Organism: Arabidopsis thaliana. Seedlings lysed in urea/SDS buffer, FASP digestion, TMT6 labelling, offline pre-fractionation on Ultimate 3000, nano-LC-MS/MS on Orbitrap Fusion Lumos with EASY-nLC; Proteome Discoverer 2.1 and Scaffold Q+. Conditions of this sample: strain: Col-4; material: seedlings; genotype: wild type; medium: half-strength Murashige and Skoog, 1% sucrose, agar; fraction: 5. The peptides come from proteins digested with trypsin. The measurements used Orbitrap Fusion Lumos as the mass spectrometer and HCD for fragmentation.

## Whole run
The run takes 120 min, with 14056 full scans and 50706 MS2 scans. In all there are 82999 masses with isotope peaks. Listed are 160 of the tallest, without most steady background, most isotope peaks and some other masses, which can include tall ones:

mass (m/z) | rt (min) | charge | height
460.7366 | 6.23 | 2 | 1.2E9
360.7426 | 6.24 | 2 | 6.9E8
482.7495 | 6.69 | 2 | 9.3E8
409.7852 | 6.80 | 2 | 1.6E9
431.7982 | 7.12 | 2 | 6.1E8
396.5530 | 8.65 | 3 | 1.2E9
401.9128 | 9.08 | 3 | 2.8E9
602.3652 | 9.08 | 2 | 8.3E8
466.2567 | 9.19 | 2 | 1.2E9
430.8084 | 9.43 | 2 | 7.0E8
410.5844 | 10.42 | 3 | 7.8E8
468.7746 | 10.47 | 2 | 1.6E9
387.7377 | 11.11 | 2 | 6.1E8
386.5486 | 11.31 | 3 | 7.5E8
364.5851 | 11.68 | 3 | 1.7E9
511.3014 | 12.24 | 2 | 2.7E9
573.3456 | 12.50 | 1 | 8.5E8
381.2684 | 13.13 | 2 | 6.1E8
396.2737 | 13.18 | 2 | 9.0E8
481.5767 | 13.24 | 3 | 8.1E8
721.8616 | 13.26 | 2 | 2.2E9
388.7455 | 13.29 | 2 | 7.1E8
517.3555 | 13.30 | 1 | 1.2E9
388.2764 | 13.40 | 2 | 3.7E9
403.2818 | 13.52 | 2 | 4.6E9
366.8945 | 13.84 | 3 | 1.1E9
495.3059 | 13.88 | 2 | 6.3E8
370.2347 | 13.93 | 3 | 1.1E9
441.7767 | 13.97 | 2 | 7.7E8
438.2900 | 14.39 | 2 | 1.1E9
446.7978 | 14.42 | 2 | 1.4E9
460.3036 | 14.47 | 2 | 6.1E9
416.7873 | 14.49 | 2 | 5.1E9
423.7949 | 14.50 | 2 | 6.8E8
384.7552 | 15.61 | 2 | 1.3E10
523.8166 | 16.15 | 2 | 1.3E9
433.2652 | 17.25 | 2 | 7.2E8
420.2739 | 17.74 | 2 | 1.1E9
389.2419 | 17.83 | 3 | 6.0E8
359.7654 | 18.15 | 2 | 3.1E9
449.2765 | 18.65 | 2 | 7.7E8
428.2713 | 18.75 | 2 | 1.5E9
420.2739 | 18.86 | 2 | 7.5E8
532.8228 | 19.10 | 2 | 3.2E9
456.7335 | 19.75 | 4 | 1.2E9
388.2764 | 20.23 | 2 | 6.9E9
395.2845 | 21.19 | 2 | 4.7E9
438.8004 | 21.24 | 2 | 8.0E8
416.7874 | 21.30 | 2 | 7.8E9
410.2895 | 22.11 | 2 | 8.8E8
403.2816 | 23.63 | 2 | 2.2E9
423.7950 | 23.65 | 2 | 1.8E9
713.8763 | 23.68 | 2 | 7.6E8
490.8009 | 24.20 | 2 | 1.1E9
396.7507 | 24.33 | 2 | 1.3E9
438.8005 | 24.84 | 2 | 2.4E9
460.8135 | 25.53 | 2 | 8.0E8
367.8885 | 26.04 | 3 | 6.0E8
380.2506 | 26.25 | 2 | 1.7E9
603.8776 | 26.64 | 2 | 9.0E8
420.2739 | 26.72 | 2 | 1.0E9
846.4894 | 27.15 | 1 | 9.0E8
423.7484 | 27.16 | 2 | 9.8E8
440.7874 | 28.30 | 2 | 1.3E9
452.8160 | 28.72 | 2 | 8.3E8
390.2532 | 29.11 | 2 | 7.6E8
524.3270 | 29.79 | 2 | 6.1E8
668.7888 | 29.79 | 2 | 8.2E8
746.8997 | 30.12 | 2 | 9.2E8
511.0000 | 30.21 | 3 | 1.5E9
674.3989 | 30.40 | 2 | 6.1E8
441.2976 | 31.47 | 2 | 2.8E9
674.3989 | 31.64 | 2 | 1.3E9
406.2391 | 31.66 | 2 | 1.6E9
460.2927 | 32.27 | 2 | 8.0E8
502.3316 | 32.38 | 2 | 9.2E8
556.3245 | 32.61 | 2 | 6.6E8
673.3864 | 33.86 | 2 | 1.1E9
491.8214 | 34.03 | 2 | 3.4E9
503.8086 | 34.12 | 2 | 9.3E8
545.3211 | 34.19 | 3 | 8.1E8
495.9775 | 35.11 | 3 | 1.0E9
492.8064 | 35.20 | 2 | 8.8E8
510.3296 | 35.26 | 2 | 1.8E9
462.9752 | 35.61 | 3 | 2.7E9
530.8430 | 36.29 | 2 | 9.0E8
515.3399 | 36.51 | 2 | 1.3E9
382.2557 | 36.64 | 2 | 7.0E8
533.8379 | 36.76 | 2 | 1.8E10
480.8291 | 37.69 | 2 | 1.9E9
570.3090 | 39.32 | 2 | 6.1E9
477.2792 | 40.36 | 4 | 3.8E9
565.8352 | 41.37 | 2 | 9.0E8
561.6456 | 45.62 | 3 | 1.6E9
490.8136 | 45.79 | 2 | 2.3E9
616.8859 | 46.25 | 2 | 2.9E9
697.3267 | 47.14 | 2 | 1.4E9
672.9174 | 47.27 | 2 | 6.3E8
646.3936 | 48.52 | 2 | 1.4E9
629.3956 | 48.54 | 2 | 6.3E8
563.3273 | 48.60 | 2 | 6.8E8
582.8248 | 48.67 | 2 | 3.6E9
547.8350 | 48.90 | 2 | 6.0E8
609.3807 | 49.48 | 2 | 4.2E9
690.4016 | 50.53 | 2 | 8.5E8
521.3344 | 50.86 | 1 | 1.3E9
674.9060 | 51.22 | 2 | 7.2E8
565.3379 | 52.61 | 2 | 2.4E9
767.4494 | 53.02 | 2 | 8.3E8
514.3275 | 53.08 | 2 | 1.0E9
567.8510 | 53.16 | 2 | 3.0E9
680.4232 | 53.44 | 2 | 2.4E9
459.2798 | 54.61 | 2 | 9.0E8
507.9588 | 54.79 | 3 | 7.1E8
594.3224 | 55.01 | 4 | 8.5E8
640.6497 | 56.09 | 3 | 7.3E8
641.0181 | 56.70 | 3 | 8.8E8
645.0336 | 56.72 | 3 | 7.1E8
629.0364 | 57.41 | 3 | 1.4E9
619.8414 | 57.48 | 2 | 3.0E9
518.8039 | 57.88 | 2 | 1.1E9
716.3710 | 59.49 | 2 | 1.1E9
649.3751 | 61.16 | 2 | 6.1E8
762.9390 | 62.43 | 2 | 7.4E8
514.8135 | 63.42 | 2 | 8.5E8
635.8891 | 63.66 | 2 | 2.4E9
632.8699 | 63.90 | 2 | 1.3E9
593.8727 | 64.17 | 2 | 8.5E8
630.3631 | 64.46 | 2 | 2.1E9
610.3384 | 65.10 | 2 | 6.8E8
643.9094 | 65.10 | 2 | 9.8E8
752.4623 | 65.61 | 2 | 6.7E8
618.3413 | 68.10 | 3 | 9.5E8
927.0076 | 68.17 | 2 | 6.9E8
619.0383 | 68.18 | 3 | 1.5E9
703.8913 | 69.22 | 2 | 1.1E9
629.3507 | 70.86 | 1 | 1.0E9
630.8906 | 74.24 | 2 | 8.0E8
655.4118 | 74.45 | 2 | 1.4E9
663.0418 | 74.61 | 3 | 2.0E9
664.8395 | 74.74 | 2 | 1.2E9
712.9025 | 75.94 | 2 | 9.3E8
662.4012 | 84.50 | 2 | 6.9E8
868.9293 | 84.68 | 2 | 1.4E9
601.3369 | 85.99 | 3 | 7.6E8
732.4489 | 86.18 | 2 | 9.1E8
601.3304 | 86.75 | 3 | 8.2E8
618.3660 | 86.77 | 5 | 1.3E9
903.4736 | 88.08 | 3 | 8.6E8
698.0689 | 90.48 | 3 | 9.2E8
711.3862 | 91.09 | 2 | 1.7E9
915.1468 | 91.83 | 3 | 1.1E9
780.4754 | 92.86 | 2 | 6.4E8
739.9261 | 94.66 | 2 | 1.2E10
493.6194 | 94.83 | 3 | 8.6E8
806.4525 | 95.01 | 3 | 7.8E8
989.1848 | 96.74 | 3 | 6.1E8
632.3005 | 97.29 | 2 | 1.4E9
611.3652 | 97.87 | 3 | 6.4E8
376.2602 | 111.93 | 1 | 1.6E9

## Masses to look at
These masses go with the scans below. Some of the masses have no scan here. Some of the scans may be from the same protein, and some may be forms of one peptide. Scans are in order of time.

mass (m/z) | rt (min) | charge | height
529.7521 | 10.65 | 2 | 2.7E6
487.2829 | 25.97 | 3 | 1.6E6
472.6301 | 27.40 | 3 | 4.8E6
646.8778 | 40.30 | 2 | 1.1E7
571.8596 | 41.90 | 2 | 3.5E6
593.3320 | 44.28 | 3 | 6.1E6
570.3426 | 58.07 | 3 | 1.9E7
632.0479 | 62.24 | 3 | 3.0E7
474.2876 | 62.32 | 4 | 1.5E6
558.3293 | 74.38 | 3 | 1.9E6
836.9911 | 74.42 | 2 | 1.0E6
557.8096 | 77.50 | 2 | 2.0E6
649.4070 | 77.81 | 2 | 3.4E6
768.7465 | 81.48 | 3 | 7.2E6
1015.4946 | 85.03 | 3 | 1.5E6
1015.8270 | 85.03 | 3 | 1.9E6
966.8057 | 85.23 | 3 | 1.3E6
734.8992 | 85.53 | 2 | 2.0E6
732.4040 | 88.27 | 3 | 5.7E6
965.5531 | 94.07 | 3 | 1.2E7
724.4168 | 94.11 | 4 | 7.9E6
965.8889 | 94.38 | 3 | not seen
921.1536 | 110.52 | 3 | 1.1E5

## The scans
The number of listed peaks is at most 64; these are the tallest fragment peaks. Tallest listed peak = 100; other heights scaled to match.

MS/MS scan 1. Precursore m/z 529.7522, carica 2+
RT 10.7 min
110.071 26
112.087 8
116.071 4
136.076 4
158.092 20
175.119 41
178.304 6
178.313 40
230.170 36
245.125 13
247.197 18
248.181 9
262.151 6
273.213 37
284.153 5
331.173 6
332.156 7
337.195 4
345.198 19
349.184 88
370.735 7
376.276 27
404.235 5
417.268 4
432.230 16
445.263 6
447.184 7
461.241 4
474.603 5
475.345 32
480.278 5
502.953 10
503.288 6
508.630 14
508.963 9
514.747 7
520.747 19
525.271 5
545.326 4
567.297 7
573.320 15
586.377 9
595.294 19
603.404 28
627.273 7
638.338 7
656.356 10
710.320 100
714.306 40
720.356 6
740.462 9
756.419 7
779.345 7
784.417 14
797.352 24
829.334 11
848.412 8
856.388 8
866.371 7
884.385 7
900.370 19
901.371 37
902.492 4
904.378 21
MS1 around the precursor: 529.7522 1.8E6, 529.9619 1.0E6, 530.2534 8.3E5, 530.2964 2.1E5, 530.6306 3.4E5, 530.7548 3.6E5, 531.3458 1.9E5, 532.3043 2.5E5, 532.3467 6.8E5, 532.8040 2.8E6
Sequence: [+229.1629]-DSYDSSR, probability 99%
Source protein: Vesicle-associated protein 2-2 (PVA22, B9DHD7)
Assigned peaks:
- 710.320: b4
- 349.184: y3
- 175.119: y1
- 714.306: y6
- 230.170: whole tag
- 797.352: b5
- 158.092: y1-NH3
- 520.747: parent-H2O++
- 345.198: b1
- 595.294: b3
- 432.230: b2
- 245.125: y2-NH3
- 856.388: a6
- 112.087: imm R-NH3
- 332.156: y3-NH3
- 567.297: a3
- 866.371: b6-H2O
- 627.273: y5
- 447.184: y4-NH3
- 884.385: b6
- 779.345: b5-H2O
- 262.151: y2
- 331.173: y3-H2O
- 404.235: a2
- 136.076: imm Y
Probable co-eluting peptide: [+229.1629]-TNQM[+15.9949]QHQVK[+229.1629] [z=3] - y1 376.276, b2 445.263, y2 475.345, b3 573.320, y3 603.404, b4 720.356, y4 740.462, b5 848.412

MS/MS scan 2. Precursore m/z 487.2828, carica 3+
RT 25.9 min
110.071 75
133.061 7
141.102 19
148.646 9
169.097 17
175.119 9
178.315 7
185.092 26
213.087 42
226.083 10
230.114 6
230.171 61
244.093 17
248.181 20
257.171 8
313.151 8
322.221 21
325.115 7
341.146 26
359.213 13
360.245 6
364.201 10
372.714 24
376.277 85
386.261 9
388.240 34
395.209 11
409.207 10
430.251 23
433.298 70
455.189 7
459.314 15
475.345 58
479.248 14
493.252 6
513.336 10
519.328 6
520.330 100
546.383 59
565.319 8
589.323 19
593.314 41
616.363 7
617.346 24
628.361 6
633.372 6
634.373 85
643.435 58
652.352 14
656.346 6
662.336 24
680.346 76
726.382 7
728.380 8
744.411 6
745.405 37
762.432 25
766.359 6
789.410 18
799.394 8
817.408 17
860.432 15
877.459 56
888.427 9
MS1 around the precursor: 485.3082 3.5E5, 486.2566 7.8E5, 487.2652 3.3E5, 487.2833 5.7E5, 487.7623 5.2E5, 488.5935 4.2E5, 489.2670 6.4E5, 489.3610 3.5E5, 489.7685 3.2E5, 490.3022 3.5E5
Sequence: [+229.1629]-EAYSHPAVK[+229.1629], probability 99%
Source protein: Endo-1,4-beta-xylanase 4 (XYN4, Q680B7) (or a close relative)
Assigned peaks:
- 376.277: y1
- 680.346: b4
- 110.071: imm H
- 230.171: whole tag
- 546.383: y3
- 643.435: y4
- 475.345: y2
- 593.314: b3
- 662.336: b4-H2O
- 430.251: b2
- 322.221: y4++
- 789.410: a5
- 817.408: b5
- 652.352: a4
- 359.213: b1
- 409.207: b5++
- 565.319: a3
- 799.394: b5-H2O
- 493.252: b7++

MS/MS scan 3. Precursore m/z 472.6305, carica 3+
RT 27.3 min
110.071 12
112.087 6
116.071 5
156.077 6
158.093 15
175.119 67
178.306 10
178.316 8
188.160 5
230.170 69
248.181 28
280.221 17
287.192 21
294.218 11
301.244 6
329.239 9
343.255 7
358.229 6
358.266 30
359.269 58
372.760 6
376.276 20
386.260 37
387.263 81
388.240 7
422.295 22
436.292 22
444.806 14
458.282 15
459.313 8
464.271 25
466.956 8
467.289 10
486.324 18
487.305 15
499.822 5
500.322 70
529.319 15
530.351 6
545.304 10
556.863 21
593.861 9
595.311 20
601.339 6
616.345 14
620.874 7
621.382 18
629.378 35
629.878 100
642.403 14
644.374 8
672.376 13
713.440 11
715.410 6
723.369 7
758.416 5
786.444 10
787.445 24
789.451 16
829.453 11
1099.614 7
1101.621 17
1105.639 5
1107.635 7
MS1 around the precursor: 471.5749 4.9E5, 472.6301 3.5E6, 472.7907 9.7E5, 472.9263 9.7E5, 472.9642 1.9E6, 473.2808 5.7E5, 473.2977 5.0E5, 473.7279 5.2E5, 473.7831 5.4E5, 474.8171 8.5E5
Sequence: [+229.1629]-K[+229.1629]ANVQLER, probability 99%
Source protein: Probable inactive ATP-dependent zinc metalloprotease FTSHI 4, chloroplastic (FTSHI4, F4KF14)
Assigned peaks:
- 500.322: b5++
- 230.170: whole tag
- 175.119: y1
- 436.292: b4++
- 556.863: b6++
- 621.382: b7++
- 158.093: y1-NH3
- 294.218: b1++
- 829.453: y7
- 467.289: parent-NH3+++ M+1
- 545.304: y4
- 466.956: parent-NH3+++
- 644.374: y5
- 112.087: imm R-NH3
- 758.416: y6
Probable co-eluting peptide: [+229.1629]-VEAIAGR [z=2] - b2 458.282, b3 529.319, y6 616.345, b4 642.403, b5 713.440

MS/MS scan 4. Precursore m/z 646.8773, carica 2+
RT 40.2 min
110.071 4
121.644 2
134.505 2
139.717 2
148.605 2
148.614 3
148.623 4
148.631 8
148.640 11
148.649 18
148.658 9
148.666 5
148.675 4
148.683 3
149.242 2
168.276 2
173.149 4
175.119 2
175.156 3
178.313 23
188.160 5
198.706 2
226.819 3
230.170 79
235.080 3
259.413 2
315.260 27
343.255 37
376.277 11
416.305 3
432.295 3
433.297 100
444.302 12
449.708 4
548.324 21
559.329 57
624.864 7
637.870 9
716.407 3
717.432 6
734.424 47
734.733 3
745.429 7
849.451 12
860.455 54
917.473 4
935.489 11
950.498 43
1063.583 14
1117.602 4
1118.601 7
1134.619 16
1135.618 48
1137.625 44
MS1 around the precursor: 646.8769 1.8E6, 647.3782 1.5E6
Sequence: [+229.1629]-ITDSVDGK[+229.1629], probability 99%
Source protein: Protein STRICTOSIDINE SYNTHASE-LIKE 12 (SSL12, P94111)
Assigned peaks:
- 433.297: y2
- 230.170: whole tag
- 559.329: b3
- 860.455: b6
- 734.424: y5
- 950.498: y7
- 343.255: b1
- 315.260: a1
- 548.324: y3
- 849.451: y6
- 444.302: b2
- 376.277: y1
- 637.870: parent-H2O++
- 745.429: b5
- 717.432: a5
- 917.473: b7
- 416.305: a2
- 716.407: y5-H2O

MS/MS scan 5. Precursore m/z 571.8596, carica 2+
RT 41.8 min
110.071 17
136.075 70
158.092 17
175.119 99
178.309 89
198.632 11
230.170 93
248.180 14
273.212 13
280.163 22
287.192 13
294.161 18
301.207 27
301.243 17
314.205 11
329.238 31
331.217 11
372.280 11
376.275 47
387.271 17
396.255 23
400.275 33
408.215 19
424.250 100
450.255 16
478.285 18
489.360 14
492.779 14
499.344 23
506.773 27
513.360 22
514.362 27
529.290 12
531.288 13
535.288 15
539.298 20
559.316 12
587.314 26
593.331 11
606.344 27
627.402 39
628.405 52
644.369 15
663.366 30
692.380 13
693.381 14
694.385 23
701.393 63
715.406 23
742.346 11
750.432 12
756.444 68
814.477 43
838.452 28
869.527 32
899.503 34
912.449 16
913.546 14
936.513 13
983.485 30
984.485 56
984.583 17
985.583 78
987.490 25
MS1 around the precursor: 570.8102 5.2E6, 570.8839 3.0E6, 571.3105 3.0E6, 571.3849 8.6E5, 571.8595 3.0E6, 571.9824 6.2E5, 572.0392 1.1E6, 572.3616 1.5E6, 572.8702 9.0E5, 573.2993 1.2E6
Sequence: [+229.1629]-VVAQEIVR, probability 99%
Source protein: Signal transducer, putative (DUF3550/UPF0682) (At3g03570, F4J153)
Assigned peaks:
- 175.119: y1
- 230.170: whole tag
- 756.444: b5
- 814.477: y7
- 627.402: b4
- 869.527: b6
- 329.238: b1
- 499.344: b3
- 715.406: y6
- 387.271: y3
- 158.092: y1-NH3
- 301.243: a1
- 644.369: y5

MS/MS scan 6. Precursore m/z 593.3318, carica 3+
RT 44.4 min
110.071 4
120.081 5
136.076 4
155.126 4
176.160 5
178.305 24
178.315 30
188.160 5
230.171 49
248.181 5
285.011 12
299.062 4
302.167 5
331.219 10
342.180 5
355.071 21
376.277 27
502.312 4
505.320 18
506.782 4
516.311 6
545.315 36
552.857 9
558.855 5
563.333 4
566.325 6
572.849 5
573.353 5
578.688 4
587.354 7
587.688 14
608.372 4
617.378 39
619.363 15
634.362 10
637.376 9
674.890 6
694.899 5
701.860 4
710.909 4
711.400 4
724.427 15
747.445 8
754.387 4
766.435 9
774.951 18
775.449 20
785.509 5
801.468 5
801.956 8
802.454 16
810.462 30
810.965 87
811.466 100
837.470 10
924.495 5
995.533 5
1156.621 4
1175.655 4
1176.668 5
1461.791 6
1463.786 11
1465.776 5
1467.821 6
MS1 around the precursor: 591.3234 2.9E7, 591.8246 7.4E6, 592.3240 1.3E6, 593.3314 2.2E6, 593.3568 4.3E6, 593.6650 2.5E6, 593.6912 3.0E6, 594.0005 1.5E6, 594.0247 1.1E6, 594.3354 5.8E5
Sequence: [+229.1629]-C[+57.0215]GRPAGIAFNEK[+229.1629], probability 90%
Source protein: Protein STRICTOSIDINE SYNTHASE-LIKE 12 (SSL12, P94111)
Assigned peaks:
- 230.171: whole tag
- 376.277: y1
- 505.320: y2
- 619.363: y3
- 837.470: y5
- 766.435: y4
- 120.081: imm F
- 995.533: b8-NH3
- 694.899: y11++
- 924.495: b7-NH3
- 342.180: b4-NH3++
- 302.167: b3++
- 506.782: b8++
- 754.387: b5-NH3
- 701.860: b11++

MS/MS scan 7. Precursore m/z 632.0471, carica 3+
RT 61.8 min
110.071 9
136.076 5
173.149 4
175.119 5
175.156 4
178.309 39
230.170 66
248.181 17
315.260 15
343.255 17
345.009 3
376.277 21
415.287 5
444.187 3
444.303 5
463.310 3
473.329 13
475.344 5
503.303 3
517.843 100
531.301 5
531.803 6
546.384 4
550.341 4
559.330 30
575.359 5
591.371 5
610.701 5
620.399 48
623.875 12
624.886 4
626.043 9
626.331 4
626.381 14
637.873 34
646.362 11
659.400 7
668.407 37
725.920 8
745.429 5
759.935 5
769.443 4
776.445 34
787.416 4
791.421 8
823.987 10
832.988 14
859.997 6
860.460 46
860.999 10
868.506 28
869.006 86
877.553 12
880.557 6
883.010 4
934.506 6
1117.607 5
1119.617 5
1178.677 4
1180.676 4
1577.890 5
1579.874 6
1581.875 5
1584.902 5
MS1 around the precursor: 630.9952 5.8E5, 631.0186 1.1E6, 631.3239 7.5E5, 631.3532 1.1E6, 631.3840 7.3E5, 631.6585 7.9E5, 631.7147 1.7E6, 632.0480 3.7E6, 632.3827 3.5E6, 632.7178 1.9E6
Compared with scan 4, this peptide measures about 601.38 Da heavier. Recurring here: that scan's b1, b2, b3, b5, b6 and y1.
Sequence: [+229.1629]-ITDSVDGK[+229.1629]PFK[+229.1629], probability 99%
Source protein: Protein STRICTOSIDINE SYNTHASE-LIKE 12 (SSL12, P94111)
Assigned peaks:
- 517.843: y5++
- 230.170: whole tag
- 620.399: y3
- 860.460: b6
- 668.407: y8++
- 637.873: b8++
- 776.445: y10++
- 559.330: b3
- 376.277: y1
- 343.255: b1
- 315.260: a1
- 626.381: parent-H2O+++ M+1
- 646.362: b4
- 626.043: parent-H2O+++
- 725.920: y9++
- 659.400: y8-H2O++
- 759.935: b10++
- 444.303: b2
- 575.359: y6++
- 745.429: b5
- 415.287: int(GK[+229.1629])
- 624.886: y7++

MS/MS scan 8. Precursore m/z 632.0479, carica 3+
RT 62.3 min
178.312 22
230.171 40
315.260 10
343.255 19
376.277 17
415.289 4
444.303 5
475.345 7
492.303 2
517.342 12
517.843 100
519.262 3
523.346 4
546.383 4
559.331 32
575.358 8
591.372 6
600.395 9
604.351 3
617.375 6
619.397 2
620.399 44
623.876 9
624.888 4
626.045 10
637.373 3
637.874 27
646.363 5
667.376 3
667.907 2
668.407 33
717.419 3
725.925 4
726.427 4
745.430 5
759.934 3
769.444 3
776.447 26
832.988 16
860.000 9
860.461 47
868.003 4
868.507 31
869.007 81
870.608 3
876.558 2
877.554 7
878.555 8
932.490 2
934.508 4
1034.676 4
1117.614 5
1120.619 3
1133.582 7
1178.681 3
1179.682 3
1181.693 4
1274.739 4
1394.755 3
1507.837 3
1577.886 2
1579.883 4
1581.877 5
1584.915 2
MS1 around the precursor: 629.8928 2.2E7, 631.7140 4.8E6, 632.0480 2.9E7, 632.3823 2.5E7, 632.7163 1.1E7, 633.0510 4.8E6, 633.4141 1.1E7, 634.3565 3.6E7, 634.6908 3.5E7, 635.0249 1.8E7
The same precursor as scan 7. Shared peaks include scan 7's y1, y3, y5++, y6++, y7++, y8++, y9++ and y10++.
Sequence: [+229.1629]-ITDSVDGK[+229.1629]PFK[+229.1629], probability 99%
Source protein: Protein STRICTOSIDINE SYNTHASE-LIKE 12 (SSL12, P94111)
Assigned peaks:
- 517.843: y5++
- 860.461: b6
- 620.399: y3
- 230.171: whole tag
- 668.407: y8++
- 559.331: b3
- 637.874: b8++
- 776.447: y10++
- 343.255: b1
- 376.277: y1
- 315.260: a1
- 626.045: parent-H2O+++
- 575.358: y6++
- 444.303: b2
- 646.363: b4
- 745.430: b5
- 726.427: y9++ M+1
- 624.888: y7++
- 415.289: int(GK[+229.1629])
- 1274.739: b8
- 725.925: y9++
- 523.346: y2
- 1034.676: y5
- 759.934: b10++

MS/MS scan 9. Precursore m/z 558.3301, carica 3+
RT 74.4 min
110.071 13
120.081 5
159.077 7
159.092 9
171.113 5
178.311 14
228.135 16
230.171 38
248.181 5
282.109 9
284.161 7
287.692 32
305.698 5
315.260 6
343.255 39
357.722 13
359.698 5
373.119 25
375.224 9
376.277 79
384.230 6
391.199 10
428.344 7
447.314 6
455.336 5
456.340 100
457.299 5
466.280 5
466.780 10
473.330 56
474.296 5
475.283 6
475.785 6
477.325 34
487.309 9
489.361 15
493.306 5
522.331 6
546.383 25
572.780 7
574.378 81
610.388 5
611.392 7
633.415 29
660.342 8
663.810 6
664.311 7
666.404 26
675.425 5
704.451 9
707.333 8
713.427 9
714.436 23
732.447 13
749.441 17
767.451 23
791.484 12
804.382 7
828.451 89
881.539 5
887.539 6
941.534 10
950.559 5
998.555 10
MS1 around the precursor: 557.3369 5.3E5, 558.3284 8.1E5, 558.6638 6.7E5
Sequence: [+229.1629]-LIPC[+57.0215]DLGTPTK[+229.1629], probability 99%
Source protein: Probable inactive ATP-dependent zinc metalloprotease FTSHI 4, chloroplastic (FTSHI4, F4KF14)
Assigned peaks:
- 456.340: b2
- 828.451: b5
- 574.378: y3
- 376.277: y1
- 343.255: b1
- 230.171: whole tag
- 477.325: y2
- 287.692: y3++
- 373.119: int(PC[+57.0215]D)
- 714.436: y5-H2O
- 357.722: y5-H2O++
- 732.447: y5
- 941.534: b6
- 998.555: b7
- 713.427: b4
- 159.077: int(GT)
- 428.344: a2
- 315.260: a1
- 171.113: int(LG)
- 675.425: y4
Probable co-eluting peptide: [+229.1629]-LPPETLSASGLK[+229.1629] [z=3] - y2 489.361, y3 546.383, y4 633.415, b4 666.404, y5 704.451, b5 767.451, y6 791.484

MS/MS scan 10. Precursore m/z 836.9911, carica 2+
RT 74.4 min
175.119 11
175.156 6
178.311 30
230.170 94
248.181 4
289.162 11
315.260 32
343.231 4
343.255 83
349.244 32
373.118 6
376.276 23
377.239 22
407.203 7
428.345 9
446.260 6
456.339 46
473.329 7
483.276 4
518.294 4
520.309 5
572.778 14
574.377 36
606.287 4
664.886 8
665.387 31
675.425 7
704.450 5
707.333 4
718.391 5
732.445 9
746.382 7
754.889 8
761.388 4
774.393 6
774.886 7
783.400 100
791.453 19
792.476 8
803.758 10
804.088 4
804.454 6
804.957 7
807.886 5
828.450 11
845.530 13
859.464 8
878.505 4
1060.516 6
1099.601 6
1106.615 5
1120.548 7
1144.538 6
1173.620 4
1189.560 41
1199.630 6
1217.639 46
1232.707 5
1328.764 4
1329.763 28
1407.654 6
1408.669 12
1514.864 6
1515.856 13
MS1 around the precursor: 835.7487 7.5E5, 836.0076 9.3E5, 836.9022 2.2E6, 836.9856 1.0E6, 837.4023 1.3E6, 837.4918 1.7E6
The same neutral mass as scan 9, in a different charge state and at about the same time. Recurring here: that scan's b1, b2, b5, y1, y3, y4 and y5.
Sequence: [+229.1629]-LIPC[+57.0215]DLGTPTK[+229.1629], probability 99%
Source protein: Probable inactive ATP-dependent zinc metalloprotease FTSHI 4, chloroplastic (FTSHI4, F4KF14)
Assigned peaks:
- 230.170: whole tag
- 343.255: b1
- 456.339: b2
- 1217.639: y9
- 574.377: y3
- 315.260: a1
- 376.276: y1
- 845.530: y6
- 828.450: b5
- 428.345: a2
- 732.445: y5
- 675.425: y4
- 1199.630: y9-H2O
- 373.118: int(PC[+57.0215]D)
- 1099.601: b8

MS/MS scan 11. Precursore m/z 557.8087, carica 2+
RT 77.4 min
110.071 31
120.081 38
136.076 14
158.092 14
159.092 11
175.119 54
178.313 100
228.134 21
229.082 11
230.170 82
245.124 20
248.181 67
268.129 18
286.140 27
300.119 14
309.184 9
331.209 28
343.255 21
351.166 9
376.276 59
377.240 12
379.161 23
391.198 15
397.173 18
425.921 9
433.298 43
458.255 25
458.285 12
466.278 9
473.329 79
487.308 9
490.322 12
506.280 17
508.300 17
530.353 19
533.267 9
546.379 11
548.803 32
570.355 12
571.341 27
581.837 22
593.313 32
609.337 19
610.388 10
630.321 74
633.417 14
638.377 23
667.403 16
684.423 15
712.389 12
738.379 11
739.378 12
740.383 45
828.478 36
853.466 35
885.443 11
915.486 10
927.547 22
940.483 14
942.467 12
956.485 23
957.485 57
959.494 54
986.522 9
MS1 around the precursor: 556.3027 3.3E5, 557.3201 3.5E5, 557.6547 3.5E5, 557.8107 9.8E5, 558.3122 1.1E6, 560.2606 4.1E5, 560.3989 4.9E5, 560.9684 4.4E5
Sequence: [+229.1629]-FESFLSR, probability 90%
Source protein: C5orf35 (At5g08270, F4K9N6)
Assigned peaks:
- 230.170: whole tag
- 175.119: y1
- 740.383: b4
- 120.081: imm F
- 853.466: b5
- 548.803: parent-H2O++
- 593.313: b3
- 245.124: y2-NH3
- 609.337: y5
- 506.280: b2
- 158.092: y1-NH3
- 377.240: b1
- 712.389: a4
- 738.379: y6
Probable co-eluting peptide: [+229.1629]-NNLISGVIPSDVGR [z=3] - y3 331.209, b2 458.255, y5 533.267, b3 571.341, y6 630.321, b4 684.423, b6 828.478, b7 927.547, y10 986.522

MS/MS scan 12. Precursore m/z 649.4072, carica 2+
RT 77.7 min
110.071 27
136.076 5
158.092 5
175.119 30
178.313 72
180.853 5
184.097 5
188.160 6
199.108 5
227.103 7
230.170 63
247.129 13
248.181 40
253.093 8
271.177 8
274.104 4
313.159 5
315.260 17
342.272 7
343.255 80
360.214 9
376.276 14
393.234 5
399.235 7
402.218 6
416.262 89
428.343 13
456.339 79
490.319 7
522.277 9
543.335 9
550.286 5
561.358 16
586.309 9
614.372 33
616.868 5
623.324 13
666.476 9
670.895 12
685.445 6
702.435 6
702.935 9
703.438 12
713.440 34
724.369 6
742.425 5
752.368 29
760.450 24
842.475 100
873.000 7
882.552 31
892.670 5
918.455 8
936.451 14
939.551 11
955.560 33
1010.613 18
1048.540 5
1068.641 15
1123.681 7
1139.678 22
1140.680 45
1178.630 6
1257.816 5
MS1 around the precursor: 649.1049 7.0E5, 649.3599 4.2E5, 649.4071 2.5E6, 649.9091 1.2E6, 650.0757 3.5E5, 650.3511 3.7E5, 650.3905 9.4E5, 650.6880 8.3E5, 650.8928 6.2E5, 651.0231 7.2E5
Sequence: [+229.1629]-LIPLTDGAIR, probability 85%; alternatively none of these, probability 15%
Source protein: Probable methyltransferase PMT18 (At1g33170, Q9C884)
Assigned peaks:
- 842.475: y8
- 416.262: y4
- 343.255: b1
- 456.339: b2
- 230.170: whole tag
- 955.560: y9
- 882.552: b6
- 175.119: y1
- 1010.613: b8
- 315.260: a1
- 428.343: a2
- 666.476: b4
- 271.177: y2-NH3
- 399.235: y4-NH3
- 158.092: y1-NH3
- 274.104: int(TDG)

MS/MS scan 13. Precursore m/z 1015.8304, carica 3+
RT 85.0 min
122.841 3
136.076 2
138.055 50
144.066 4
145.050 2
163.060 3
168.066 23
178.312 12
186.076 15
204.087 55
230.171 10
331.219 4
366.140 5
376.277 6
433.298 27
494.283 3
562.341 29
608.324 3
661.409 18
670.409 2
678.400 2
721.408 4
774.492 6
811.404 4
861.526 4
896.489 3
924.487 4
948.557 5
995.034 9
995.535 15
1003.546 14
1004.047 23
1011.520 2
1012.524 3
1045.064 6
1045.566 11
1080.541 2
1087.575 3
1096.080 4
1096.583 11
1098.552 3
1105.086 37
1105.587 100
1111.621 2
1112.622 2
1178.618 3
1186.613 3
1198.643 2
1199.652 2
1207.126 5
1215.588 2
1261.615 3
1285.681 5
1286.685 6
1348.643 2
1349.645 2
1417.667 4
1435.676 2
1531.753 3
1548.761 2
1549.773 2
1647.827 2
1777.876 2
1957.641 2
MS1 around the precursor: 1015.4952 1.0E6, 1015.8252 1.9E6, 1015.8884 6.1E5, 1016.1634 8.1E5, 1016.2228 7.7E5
Sequence: [+229.1629]-TYNISSYSSLVEGK[+229.1629] plus an N-glycan near 1038 Da; its composition is open, taking the precursor as the M+1 isotope peak, probability 90%
Source protein: Auxin-induced in root cultures protein 12 (AIR12, Q94BT2)
Assigned peaks:
- 204.087: HexNAc oxonium
- 138.055: HexNAc fragment oxonium
- 1105.086: Y1++
- 562.341: y3
- 433.298: y2
- 1004.047: Y0++ M+1
- 168.066: HexNAc-2H2O oxonium
- 661.409: y4
- 186.076: HexNAc-H2O oxonium
- 1003.546: Y0++
- 230.171: whole tag
- 376.277: y1
- 774.492: y5
- 1286.685: y10 M+1
- 366.140: HexHexNAc oxonium
- 1285.681: y10
- 948.557: y7
- 861.526: y6
- 331.219: b1
- 721.408: b4
- 144.066: HexNAc fragment oxonium
- 494.283: b2
- 608.324: b3
- 1199.652: y9 M+1
- 1198.643: y9
- 1112.622: y8 M+1
- 136.076: imm Y
- 1111.621: y8

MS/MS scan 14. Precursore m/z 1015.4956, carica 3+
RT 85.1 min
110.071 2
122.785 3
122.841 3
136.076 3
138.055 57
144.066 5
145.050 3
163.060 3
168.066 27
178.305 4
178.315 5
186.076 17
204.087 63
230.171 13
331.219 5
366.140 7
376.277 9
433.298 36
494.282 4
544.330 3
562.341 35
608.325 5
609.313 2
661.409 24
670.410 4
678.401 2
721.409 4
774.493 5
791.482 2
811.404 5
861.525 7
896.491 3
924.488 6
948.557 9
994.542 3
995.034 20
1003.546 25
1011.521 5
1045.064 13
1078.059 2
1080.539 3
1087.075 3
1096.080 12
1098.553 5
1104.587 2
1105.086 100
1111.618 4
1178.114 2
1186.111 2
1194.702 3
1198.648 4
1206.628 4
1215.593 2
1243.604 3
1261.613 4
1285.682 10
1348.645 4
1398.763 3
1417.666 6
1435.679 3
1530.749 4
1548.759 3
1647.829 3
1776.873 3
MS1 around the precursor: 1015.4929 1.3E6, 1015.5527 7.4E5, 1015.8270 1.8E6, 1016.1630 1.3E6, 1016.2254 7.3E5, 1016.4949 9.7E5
Sequence: [+229.1629]-TYN[+1038.3751]ISSYSSLVEGK[+229.1629], probability 90%
Source protein: Auxin-induced in root cultures protein 12 (AIR12, Q94BT2)
Assigned peaks:
- 1105.086: Y1++
- 204.087: HexNAc oxonium
- 138.055: HexNAc fragment oxonium
- 433.298: y2
- 562.341: y3
- 168.066: HexNAc-2H2O oxonium
- 1003.546: Y0++
- 661.409: y4
- 186.076: HexNAc-H2O oxonium
- 230.171: whole tag
- 1285.682: y10
- 948.557: y7
- 376.277: y1
- 366.140: HexHexNAc oxonium
- 861.525: y6
- 774.493: y5
- 331.219: b1
- 144.066: HexNAc fragment oxonium
- 608.325: b3
- 721.409: b4
- 1198.648: y9
- 494.282: b2
- 1206.628: Y2++
- 1111.618: y8
- 136.076: imm Y
- 544.330: y3-H2O
- 1398.763: y11
- 1178.114: Y1+Fuc++

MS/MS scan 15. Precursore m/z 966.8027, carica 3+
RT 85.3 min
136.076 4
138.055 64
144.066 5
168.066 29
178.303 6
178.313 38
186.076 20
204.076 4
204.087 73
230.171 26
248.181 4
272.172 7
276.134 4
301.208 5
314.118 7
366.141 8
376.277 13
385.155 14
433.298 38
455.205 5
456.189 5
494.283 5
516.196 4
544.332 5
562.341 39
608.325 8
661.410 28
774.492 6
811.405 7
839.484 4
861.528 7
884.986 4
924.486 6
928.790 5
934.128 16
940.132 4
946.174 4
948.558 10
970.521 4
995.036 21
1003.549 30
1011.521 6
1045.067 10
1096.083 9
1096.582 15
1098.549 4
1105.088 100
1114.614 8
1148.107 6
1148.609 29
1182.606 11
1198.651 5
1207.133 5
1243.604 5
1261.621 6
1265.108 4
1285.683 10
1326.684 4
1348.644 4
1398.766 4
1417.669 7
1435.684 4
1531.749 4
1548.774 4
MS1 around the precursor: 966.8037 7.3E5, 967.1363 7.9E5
Sequence: [+229.1629]-TYN[+892.3172]ISSYSSLVEGK[+229.1629], probability 90%
Source protein: Auxin-induced in root cultures protein 12 (AIR12, Q94BT2)
Assigned peaks:
- 1105.088: Y1++
- 204.087: HexNAc oxonium
- 138.055: HexNAc fragment oxonium
- 562.341: y3
- 433.298: y2
- 1003.549: Y0++
- 168.066: HexNAc-2H2O oxonium
- 661.410: y4
- 230.171: whole tag
- 186.076: HexNAc-H2O oxonium
- 376.277: y1
- 948.558: y7
- 1285.683: y10
- 366.141: HexHexNAc oxonium
- 608.325: b3
- 861.528: y6
- 774.492: y5
- 494.283: b2
- 1198.651: y9
- 544.332: y3-H2O
- 144.066: HexNAc fragment oxonium
- 136.076: imm Y
- 1398.766: y11

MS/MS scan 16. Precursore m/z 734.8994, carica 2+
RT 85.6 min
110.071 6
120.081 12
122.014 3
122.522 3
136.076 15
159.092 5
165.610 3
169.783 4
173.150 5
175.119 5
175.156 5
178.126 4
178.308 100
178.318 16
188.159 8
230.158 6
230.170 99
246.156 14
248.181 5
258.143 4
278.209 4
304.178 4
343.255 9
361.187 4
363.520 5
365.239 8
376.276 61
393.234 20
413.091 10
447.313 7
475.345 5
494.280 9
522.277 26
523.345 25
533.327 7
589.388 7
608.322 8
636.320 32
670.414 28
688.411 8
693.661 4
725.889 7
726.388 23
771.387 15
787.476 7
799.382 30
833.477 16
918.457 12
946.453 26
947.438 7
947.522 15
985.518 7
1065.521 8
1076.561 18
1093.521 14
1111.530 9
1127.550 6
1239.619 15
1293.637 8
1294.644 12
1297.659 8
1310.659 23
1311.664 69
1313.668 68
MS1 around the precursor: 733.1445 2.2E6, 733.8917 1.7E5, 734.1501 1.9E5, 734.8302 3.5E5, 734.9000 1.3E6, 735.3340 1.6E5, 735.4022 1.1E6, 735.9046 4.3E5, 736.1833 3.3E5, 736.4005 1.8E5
Sequence: [+229.1629]-YENYFFK[+229.1629], probability 99%
Source protein: Signal transducer, putative (DUF3550/UPF0682) (At3g03570, F4J153)
Assigned peaks:
- 230.170: whole tag
- 376.276: y1
- 636.320: b3
- 799.382: b4
- 670.414: y3
- 946.453: b5
- 522.277: b2
- 523.345: y2
- 726.388: parent-NH3++
- 393.234: b1
- 1076.561: y6
- 833.477: y4
- 771.387: a4
- 136.076: imm Y
- 947.522: y5
- 1093.521: b6
- 120.081: imm F
- 918.457: a5
- 494.280: a2
- 1065.521: a6
- 365.239: a1
- 608.322: a3
- 725.889: parent-H2O++

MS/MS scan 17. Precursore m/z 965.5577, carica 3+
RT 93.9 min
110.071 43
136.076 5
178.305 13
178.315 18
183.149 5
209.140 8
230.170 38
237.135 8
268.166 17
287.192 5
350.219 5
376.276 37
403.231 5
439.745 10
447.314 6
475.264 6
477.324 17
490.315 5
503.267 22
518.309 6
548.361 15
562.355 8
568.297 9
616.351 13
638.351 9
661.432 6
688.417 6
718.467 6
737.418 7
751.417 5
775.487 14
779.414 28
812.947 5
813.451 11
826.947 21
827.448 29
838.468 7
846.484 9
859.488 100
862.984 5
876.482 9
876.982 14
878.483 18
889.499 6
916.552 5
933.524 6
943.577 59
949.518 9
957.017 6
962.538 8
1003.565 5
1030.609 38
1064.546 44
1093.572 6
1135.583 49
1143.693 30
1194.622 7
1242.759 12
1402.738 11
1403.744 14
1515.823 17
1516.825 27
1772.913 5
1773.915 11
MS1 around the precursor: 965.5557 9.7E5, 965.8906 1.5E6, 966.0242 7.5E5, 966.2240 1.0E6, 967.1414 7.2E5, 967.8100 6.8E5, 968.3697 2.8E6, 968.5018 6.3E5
Sequence: [+229.1629]-TGDLYVADAPLGLHVISPAGGLATK[+229.1629], probability 99%
Source protein: Protein STRICTOSIDINE SYNTHASE-LIKE 12 (SSL12, P94111)
Assigned peaks:
- 943.577: y8
- 1135.583: b9
- 1064.546: b8
- 110.071: imm H
- 1030.609: y9
- 230.170: whole tag
- 376.276: y1
- 1143.693: y10
- 827.448: b14++ M+1
- 779.414: b5
- 1516.825: b13 M+1
- 503.267: b3
- 826.947: b14++
- 878.483: b6
- 1515.823: b13
- 477.324: y2
- 268.166: int(PLG)
- 548.361: y3
- 876.982: b15++ M+1
- 775.487: y6
- 1403.744: b12 M+1
- 616.351: b4
- 1242.759: y11
- 1402.738: b12
- 949.518: b7
- 876.482: b15++
- 209.140: int(HV-CO)
- 237.135: int(HV)
- 718.467: y5
- 518.309: int(PLGLH)
- 136.076: imm Y
- 751.417: a5
- 350.219: int(LHV)
Probable co-eluting peptide: [+229.1629]-GFGFVTMGSIEEAK[+229.1629] [z=2] - y2 447.314, b4 638.351, b5 737.418, b6 838.468, y7 962.538, y8 1093.572, y9 1194.622

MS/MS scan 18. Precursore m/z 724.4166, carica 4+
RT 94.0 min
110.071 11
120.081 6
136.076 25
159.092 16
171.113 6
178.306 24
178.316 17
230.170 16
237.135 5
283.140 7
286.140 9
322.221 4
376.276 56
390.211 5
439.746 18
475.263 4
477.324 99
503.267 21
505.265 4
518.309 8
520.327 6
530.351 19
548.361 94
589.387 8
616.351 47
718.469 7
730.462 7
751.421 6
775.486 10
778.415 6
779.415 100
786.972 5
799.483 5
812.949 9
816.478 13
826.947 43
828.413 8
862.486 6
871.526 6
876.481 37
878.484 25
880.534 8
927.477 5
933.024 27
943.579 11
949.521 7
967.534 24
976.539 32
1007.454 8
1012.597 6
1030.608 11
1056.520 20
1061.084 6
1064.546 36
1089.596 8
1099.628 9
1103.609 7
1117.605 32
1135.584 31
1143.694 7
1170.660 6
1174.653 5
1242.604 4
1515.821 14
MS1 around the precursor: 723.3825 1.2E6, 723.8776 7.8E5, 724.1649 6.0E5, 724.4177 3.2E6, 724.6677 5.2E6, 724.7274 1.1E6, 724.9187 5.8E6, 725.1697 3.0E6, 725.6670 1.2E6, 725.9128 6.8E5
Same neutral mass as scan 17, in a different charge state and at about the same time. Recurring here: that scan's y1, y2, y3, y5, y6, y8, y9 and y10.
Sequence: [+229.1629]-TGDLYVADAPLGLHVISPAGGLATK[+229.1629], probability 99%
Source protein: Protein STRICTOSIDINE SYNTHASE-LIKE 12 (SSL12, P94111)
Assigned peaks:
- 779.415: b5
- 477.324: y2
- 548.361: y3
- 376.276: y1
- 616.351: b4
- 826.947: b14++
- 876.481: b15++
- 1064.546: b8
- 976.539: b17++
- 1117.605: b21++
- 1135.584: b9
- 933.024: b16++
- 136.076: imm Y
- 878.484: b6
- 967.534: b17-H2O++
- 503.267: b3
- 530.351: y3-H2O
- 230.170: whole tag
- 1515.821: b13
- 943.579: y8
- 1030.608: y9
- 110.071: imm H
- 775.486: y6
- 286.140: int(GDL)
- 880.534: y16++
- 518.309: int(PLGLH)
- 718.469: y5
- 949.521: b7
- 1143.694: y10
- 283.140: int(PAGG)
- 871.526: y16-H2O++
- 751.421: a5
- 171.113: int(VA)
- 1012.597: y9-H2O
- 237.135: int(HV)
- 322.221: y4-H2O++

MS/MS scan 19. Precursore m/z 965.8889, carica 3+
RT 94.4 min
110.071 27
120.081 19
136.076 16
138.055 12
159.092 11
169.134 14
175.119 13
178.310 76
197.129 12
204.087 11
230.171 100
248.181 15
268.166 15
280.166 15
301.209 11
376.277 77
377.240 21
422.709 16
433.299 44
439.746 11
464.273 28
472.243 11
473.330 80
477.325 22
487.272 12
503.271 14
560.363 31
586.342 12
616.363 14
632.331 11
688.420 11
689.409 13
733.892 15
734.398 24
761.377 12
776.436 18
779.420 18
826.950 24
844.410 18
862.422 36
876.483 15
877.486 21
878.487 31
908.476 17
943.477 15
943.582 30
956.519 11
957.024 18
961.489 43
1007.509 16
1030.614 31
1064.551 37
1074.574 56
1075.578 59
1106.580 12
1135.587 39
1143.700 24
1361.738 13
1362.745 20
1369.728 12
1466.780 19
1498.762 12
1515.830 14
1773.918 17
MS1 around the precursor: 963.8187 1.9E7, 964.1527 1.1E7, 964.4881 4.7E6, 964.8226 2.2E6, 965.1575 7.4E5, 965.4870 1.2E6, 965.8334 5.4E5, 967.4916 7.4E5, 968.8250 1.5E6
Sequence: [+229.1629]-TGDLYVADAPLGLHVISPAGGLATK[+229.1629] as its M+1 isotope, probability 99%
Source protein: Protein STRICTOSIDINE SYNTHASE-LIKE 12 (SSL12, P94111)
Assigned peaks:
- 230.171: whole tag
- 376.277: y1
- 1135.587: b9
- 1064.551: b8
- 878.487: b6
- 1030.614: y9
- 943.582: y8
- 110.071: imm H
- 826.950: b14++
- 1143.700: y10
- 477.325: y2
- 779.420: b5
- 136.076: imm Y
- 268.166: int(PLG)
- 876.483: b15++
- 1515.830: b13
- 503.271: b3

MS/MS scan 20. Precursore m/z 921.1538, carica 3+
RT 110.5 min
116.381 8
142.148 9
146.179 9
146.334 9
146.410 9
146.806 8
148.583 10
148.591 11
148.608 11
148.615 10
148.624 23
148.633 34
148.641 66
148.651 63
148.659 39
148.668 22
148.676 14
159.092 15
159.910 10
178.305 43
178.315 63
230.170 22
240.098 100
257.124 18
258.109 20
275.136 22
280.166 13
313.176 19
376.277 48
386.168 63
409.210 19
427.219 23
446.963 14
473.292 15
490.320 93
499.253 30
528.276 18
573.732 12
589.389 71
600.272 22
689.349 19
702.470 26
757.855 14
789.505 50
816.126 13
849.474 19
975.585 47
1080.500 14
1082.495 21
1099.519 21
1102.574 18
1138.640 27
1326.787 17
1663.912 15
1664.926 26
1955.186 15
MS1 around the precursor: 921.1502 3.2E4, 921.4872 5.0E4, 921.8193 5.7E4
Sequence: [+42.0106]-SQQISGNNNIPLSEVYWSLVNK[+229.1629], probability 99%
Source protein: Signal transducer, putative (DUF3550/UPF0682) (At3g03570, F4J153)
Assigned peaks:
- 240.098: b2-H2O
- 490.320: y2
- 589.389: y3
- 386.168: b3
- 789.505: y5
- 376.277: y1
- 975.585: y6
- 499.253: b4
- 1138.640: y7
- 702.470: y4
- 427.219: int(PLSE)
- 230.170: whole tag
- 258.109: b2
- 689.349: int(PLSEVY)
- 257.124: int(QQ)
- 159.092: imm W
- 473.292: y2-NH3
- 1080.500: b10-H2O

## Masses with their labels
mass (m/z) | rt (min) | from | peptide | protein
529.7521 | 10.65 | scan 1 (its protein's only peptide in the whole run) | [+229.1629]-DSYDSSR | PVA22 (rests on one peptide)
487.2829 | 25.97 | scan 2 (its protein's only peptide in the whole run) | [+229.1629]-EAYSHPAVK[+229.1629] | XYN4 (or a close relative) (rests on one peptide)
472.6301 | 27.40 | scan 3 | [+229.1629]-K[+229.1629]ANVQLER | FTSHI4
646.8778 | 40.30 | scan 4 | [+229.1629]-ITDSVDGK[+229.1629] | SSL12
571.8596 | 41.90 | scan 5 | [+229.1629]-VVAQEIVR | Signal transducer, putative (DUF3550/UPF0682) (F4J153)
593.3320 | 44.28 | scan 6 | [+229.1629]-C[+57.0215]GRPAGIAFNEK[+229.1629] | SSL12
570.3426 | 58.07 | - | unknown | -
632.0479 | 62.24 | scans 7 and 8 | [+229.1629]-ITDSVDGK[+229.1629]PFK[+229.1629] | SSL12
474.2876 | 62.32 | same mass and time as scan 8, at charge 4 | [+229.1629]-ITDSVDGK[+229.1629]PFK[+229.1629] | SSL12
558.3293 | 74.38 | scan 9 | [+229.1629]-LIPC[+57.0215]DLGTPTK[+229.1629] | FTSHI4
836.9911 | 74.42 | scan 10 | [+229.1629]-LIPC[+57.0215]DLGTPTK[+229.1629] | FTSHI4
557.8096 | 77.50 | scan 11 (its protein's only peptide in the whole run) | [+229.1629]-FESFLSR | C5orf35 (F4K9N6) (rests on one peptide)
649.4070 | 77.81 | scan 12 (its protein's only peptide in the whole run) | [+229.1629]-LIPLTDGAIR | At1g33170 (rests on one peptide)
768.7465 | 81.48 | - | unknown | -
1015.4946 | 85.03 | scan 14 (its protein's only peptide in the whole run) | [+229.1629]-TYN[+1038.3751]ISSYSSLVEGK[+229.1629] | AIR12 (rests on one peptide)
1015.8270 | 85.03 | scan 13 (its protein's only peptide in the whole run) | [+229.1629]-TYNISSYSSLVEGK[+229.1629] plus an N-glycan near 1038 Da; its composition is open, taking the precursor as the M+1 isotope peak | AIR12 (rests on one peptide)
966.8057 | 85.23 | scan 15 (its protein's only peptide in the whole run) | [+229.1629]-TYN[+892.3172]ISSYSSLVEGK[+229.1629] | AIR12 (rests on one peptide)
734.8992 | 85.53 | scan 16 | [+229.1629]-YENYFFK[+229.1629] | Signal transducer, putative (DUF3550/UPF0682) (F4J153)
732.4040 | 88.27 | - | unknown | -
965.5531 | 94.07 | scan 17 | [+229.1629]-TGDLYVADAPLGLHVISPAGGLATK[+229.1629] | SSL12
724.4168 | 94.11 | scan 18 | [+229.1629]-TGDLYVADAPLGLHVISPAGGLATK[+229.1629] | SSL12
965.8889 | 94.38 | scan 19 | [+229.1629]-TGDLYVADAPLGLHVISPAGGLATK[+229.1629] as its M+1 isotope | SSL12
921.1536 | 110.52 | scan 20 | [+42.0106]-SQQISGNNNIPLSEVYWSLVNK[+229.1629] | Signal transducer, putative (DUF3550/UPF0682) (F4J153)

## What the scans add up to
- Scans 3, 9 and 10: 2 peptides of Probable inactive ATP-dependent zinc metalloprotease FTSHI 4, chloroplastic (FTSHI4, F4KF14). These scans cover residues 109-116 and 273-283 of its 855 residues.
- Scans 4, 6, 7, 8, 17, 18 and 19: 4 peptides of Protein STRICTOSIDINE SYNTHASE-LIKE 12 (SSL12, P94111). These scans cover residues 96-143 of its 335 residues.
- Scans 5, 16 and 20: 3 peptides of Signal transducer, putative (DUF3550/UPF0682) (At3g03570, F4J153). These scans cover residues 2-23, 42-48 and 179-186 of its 607 residues.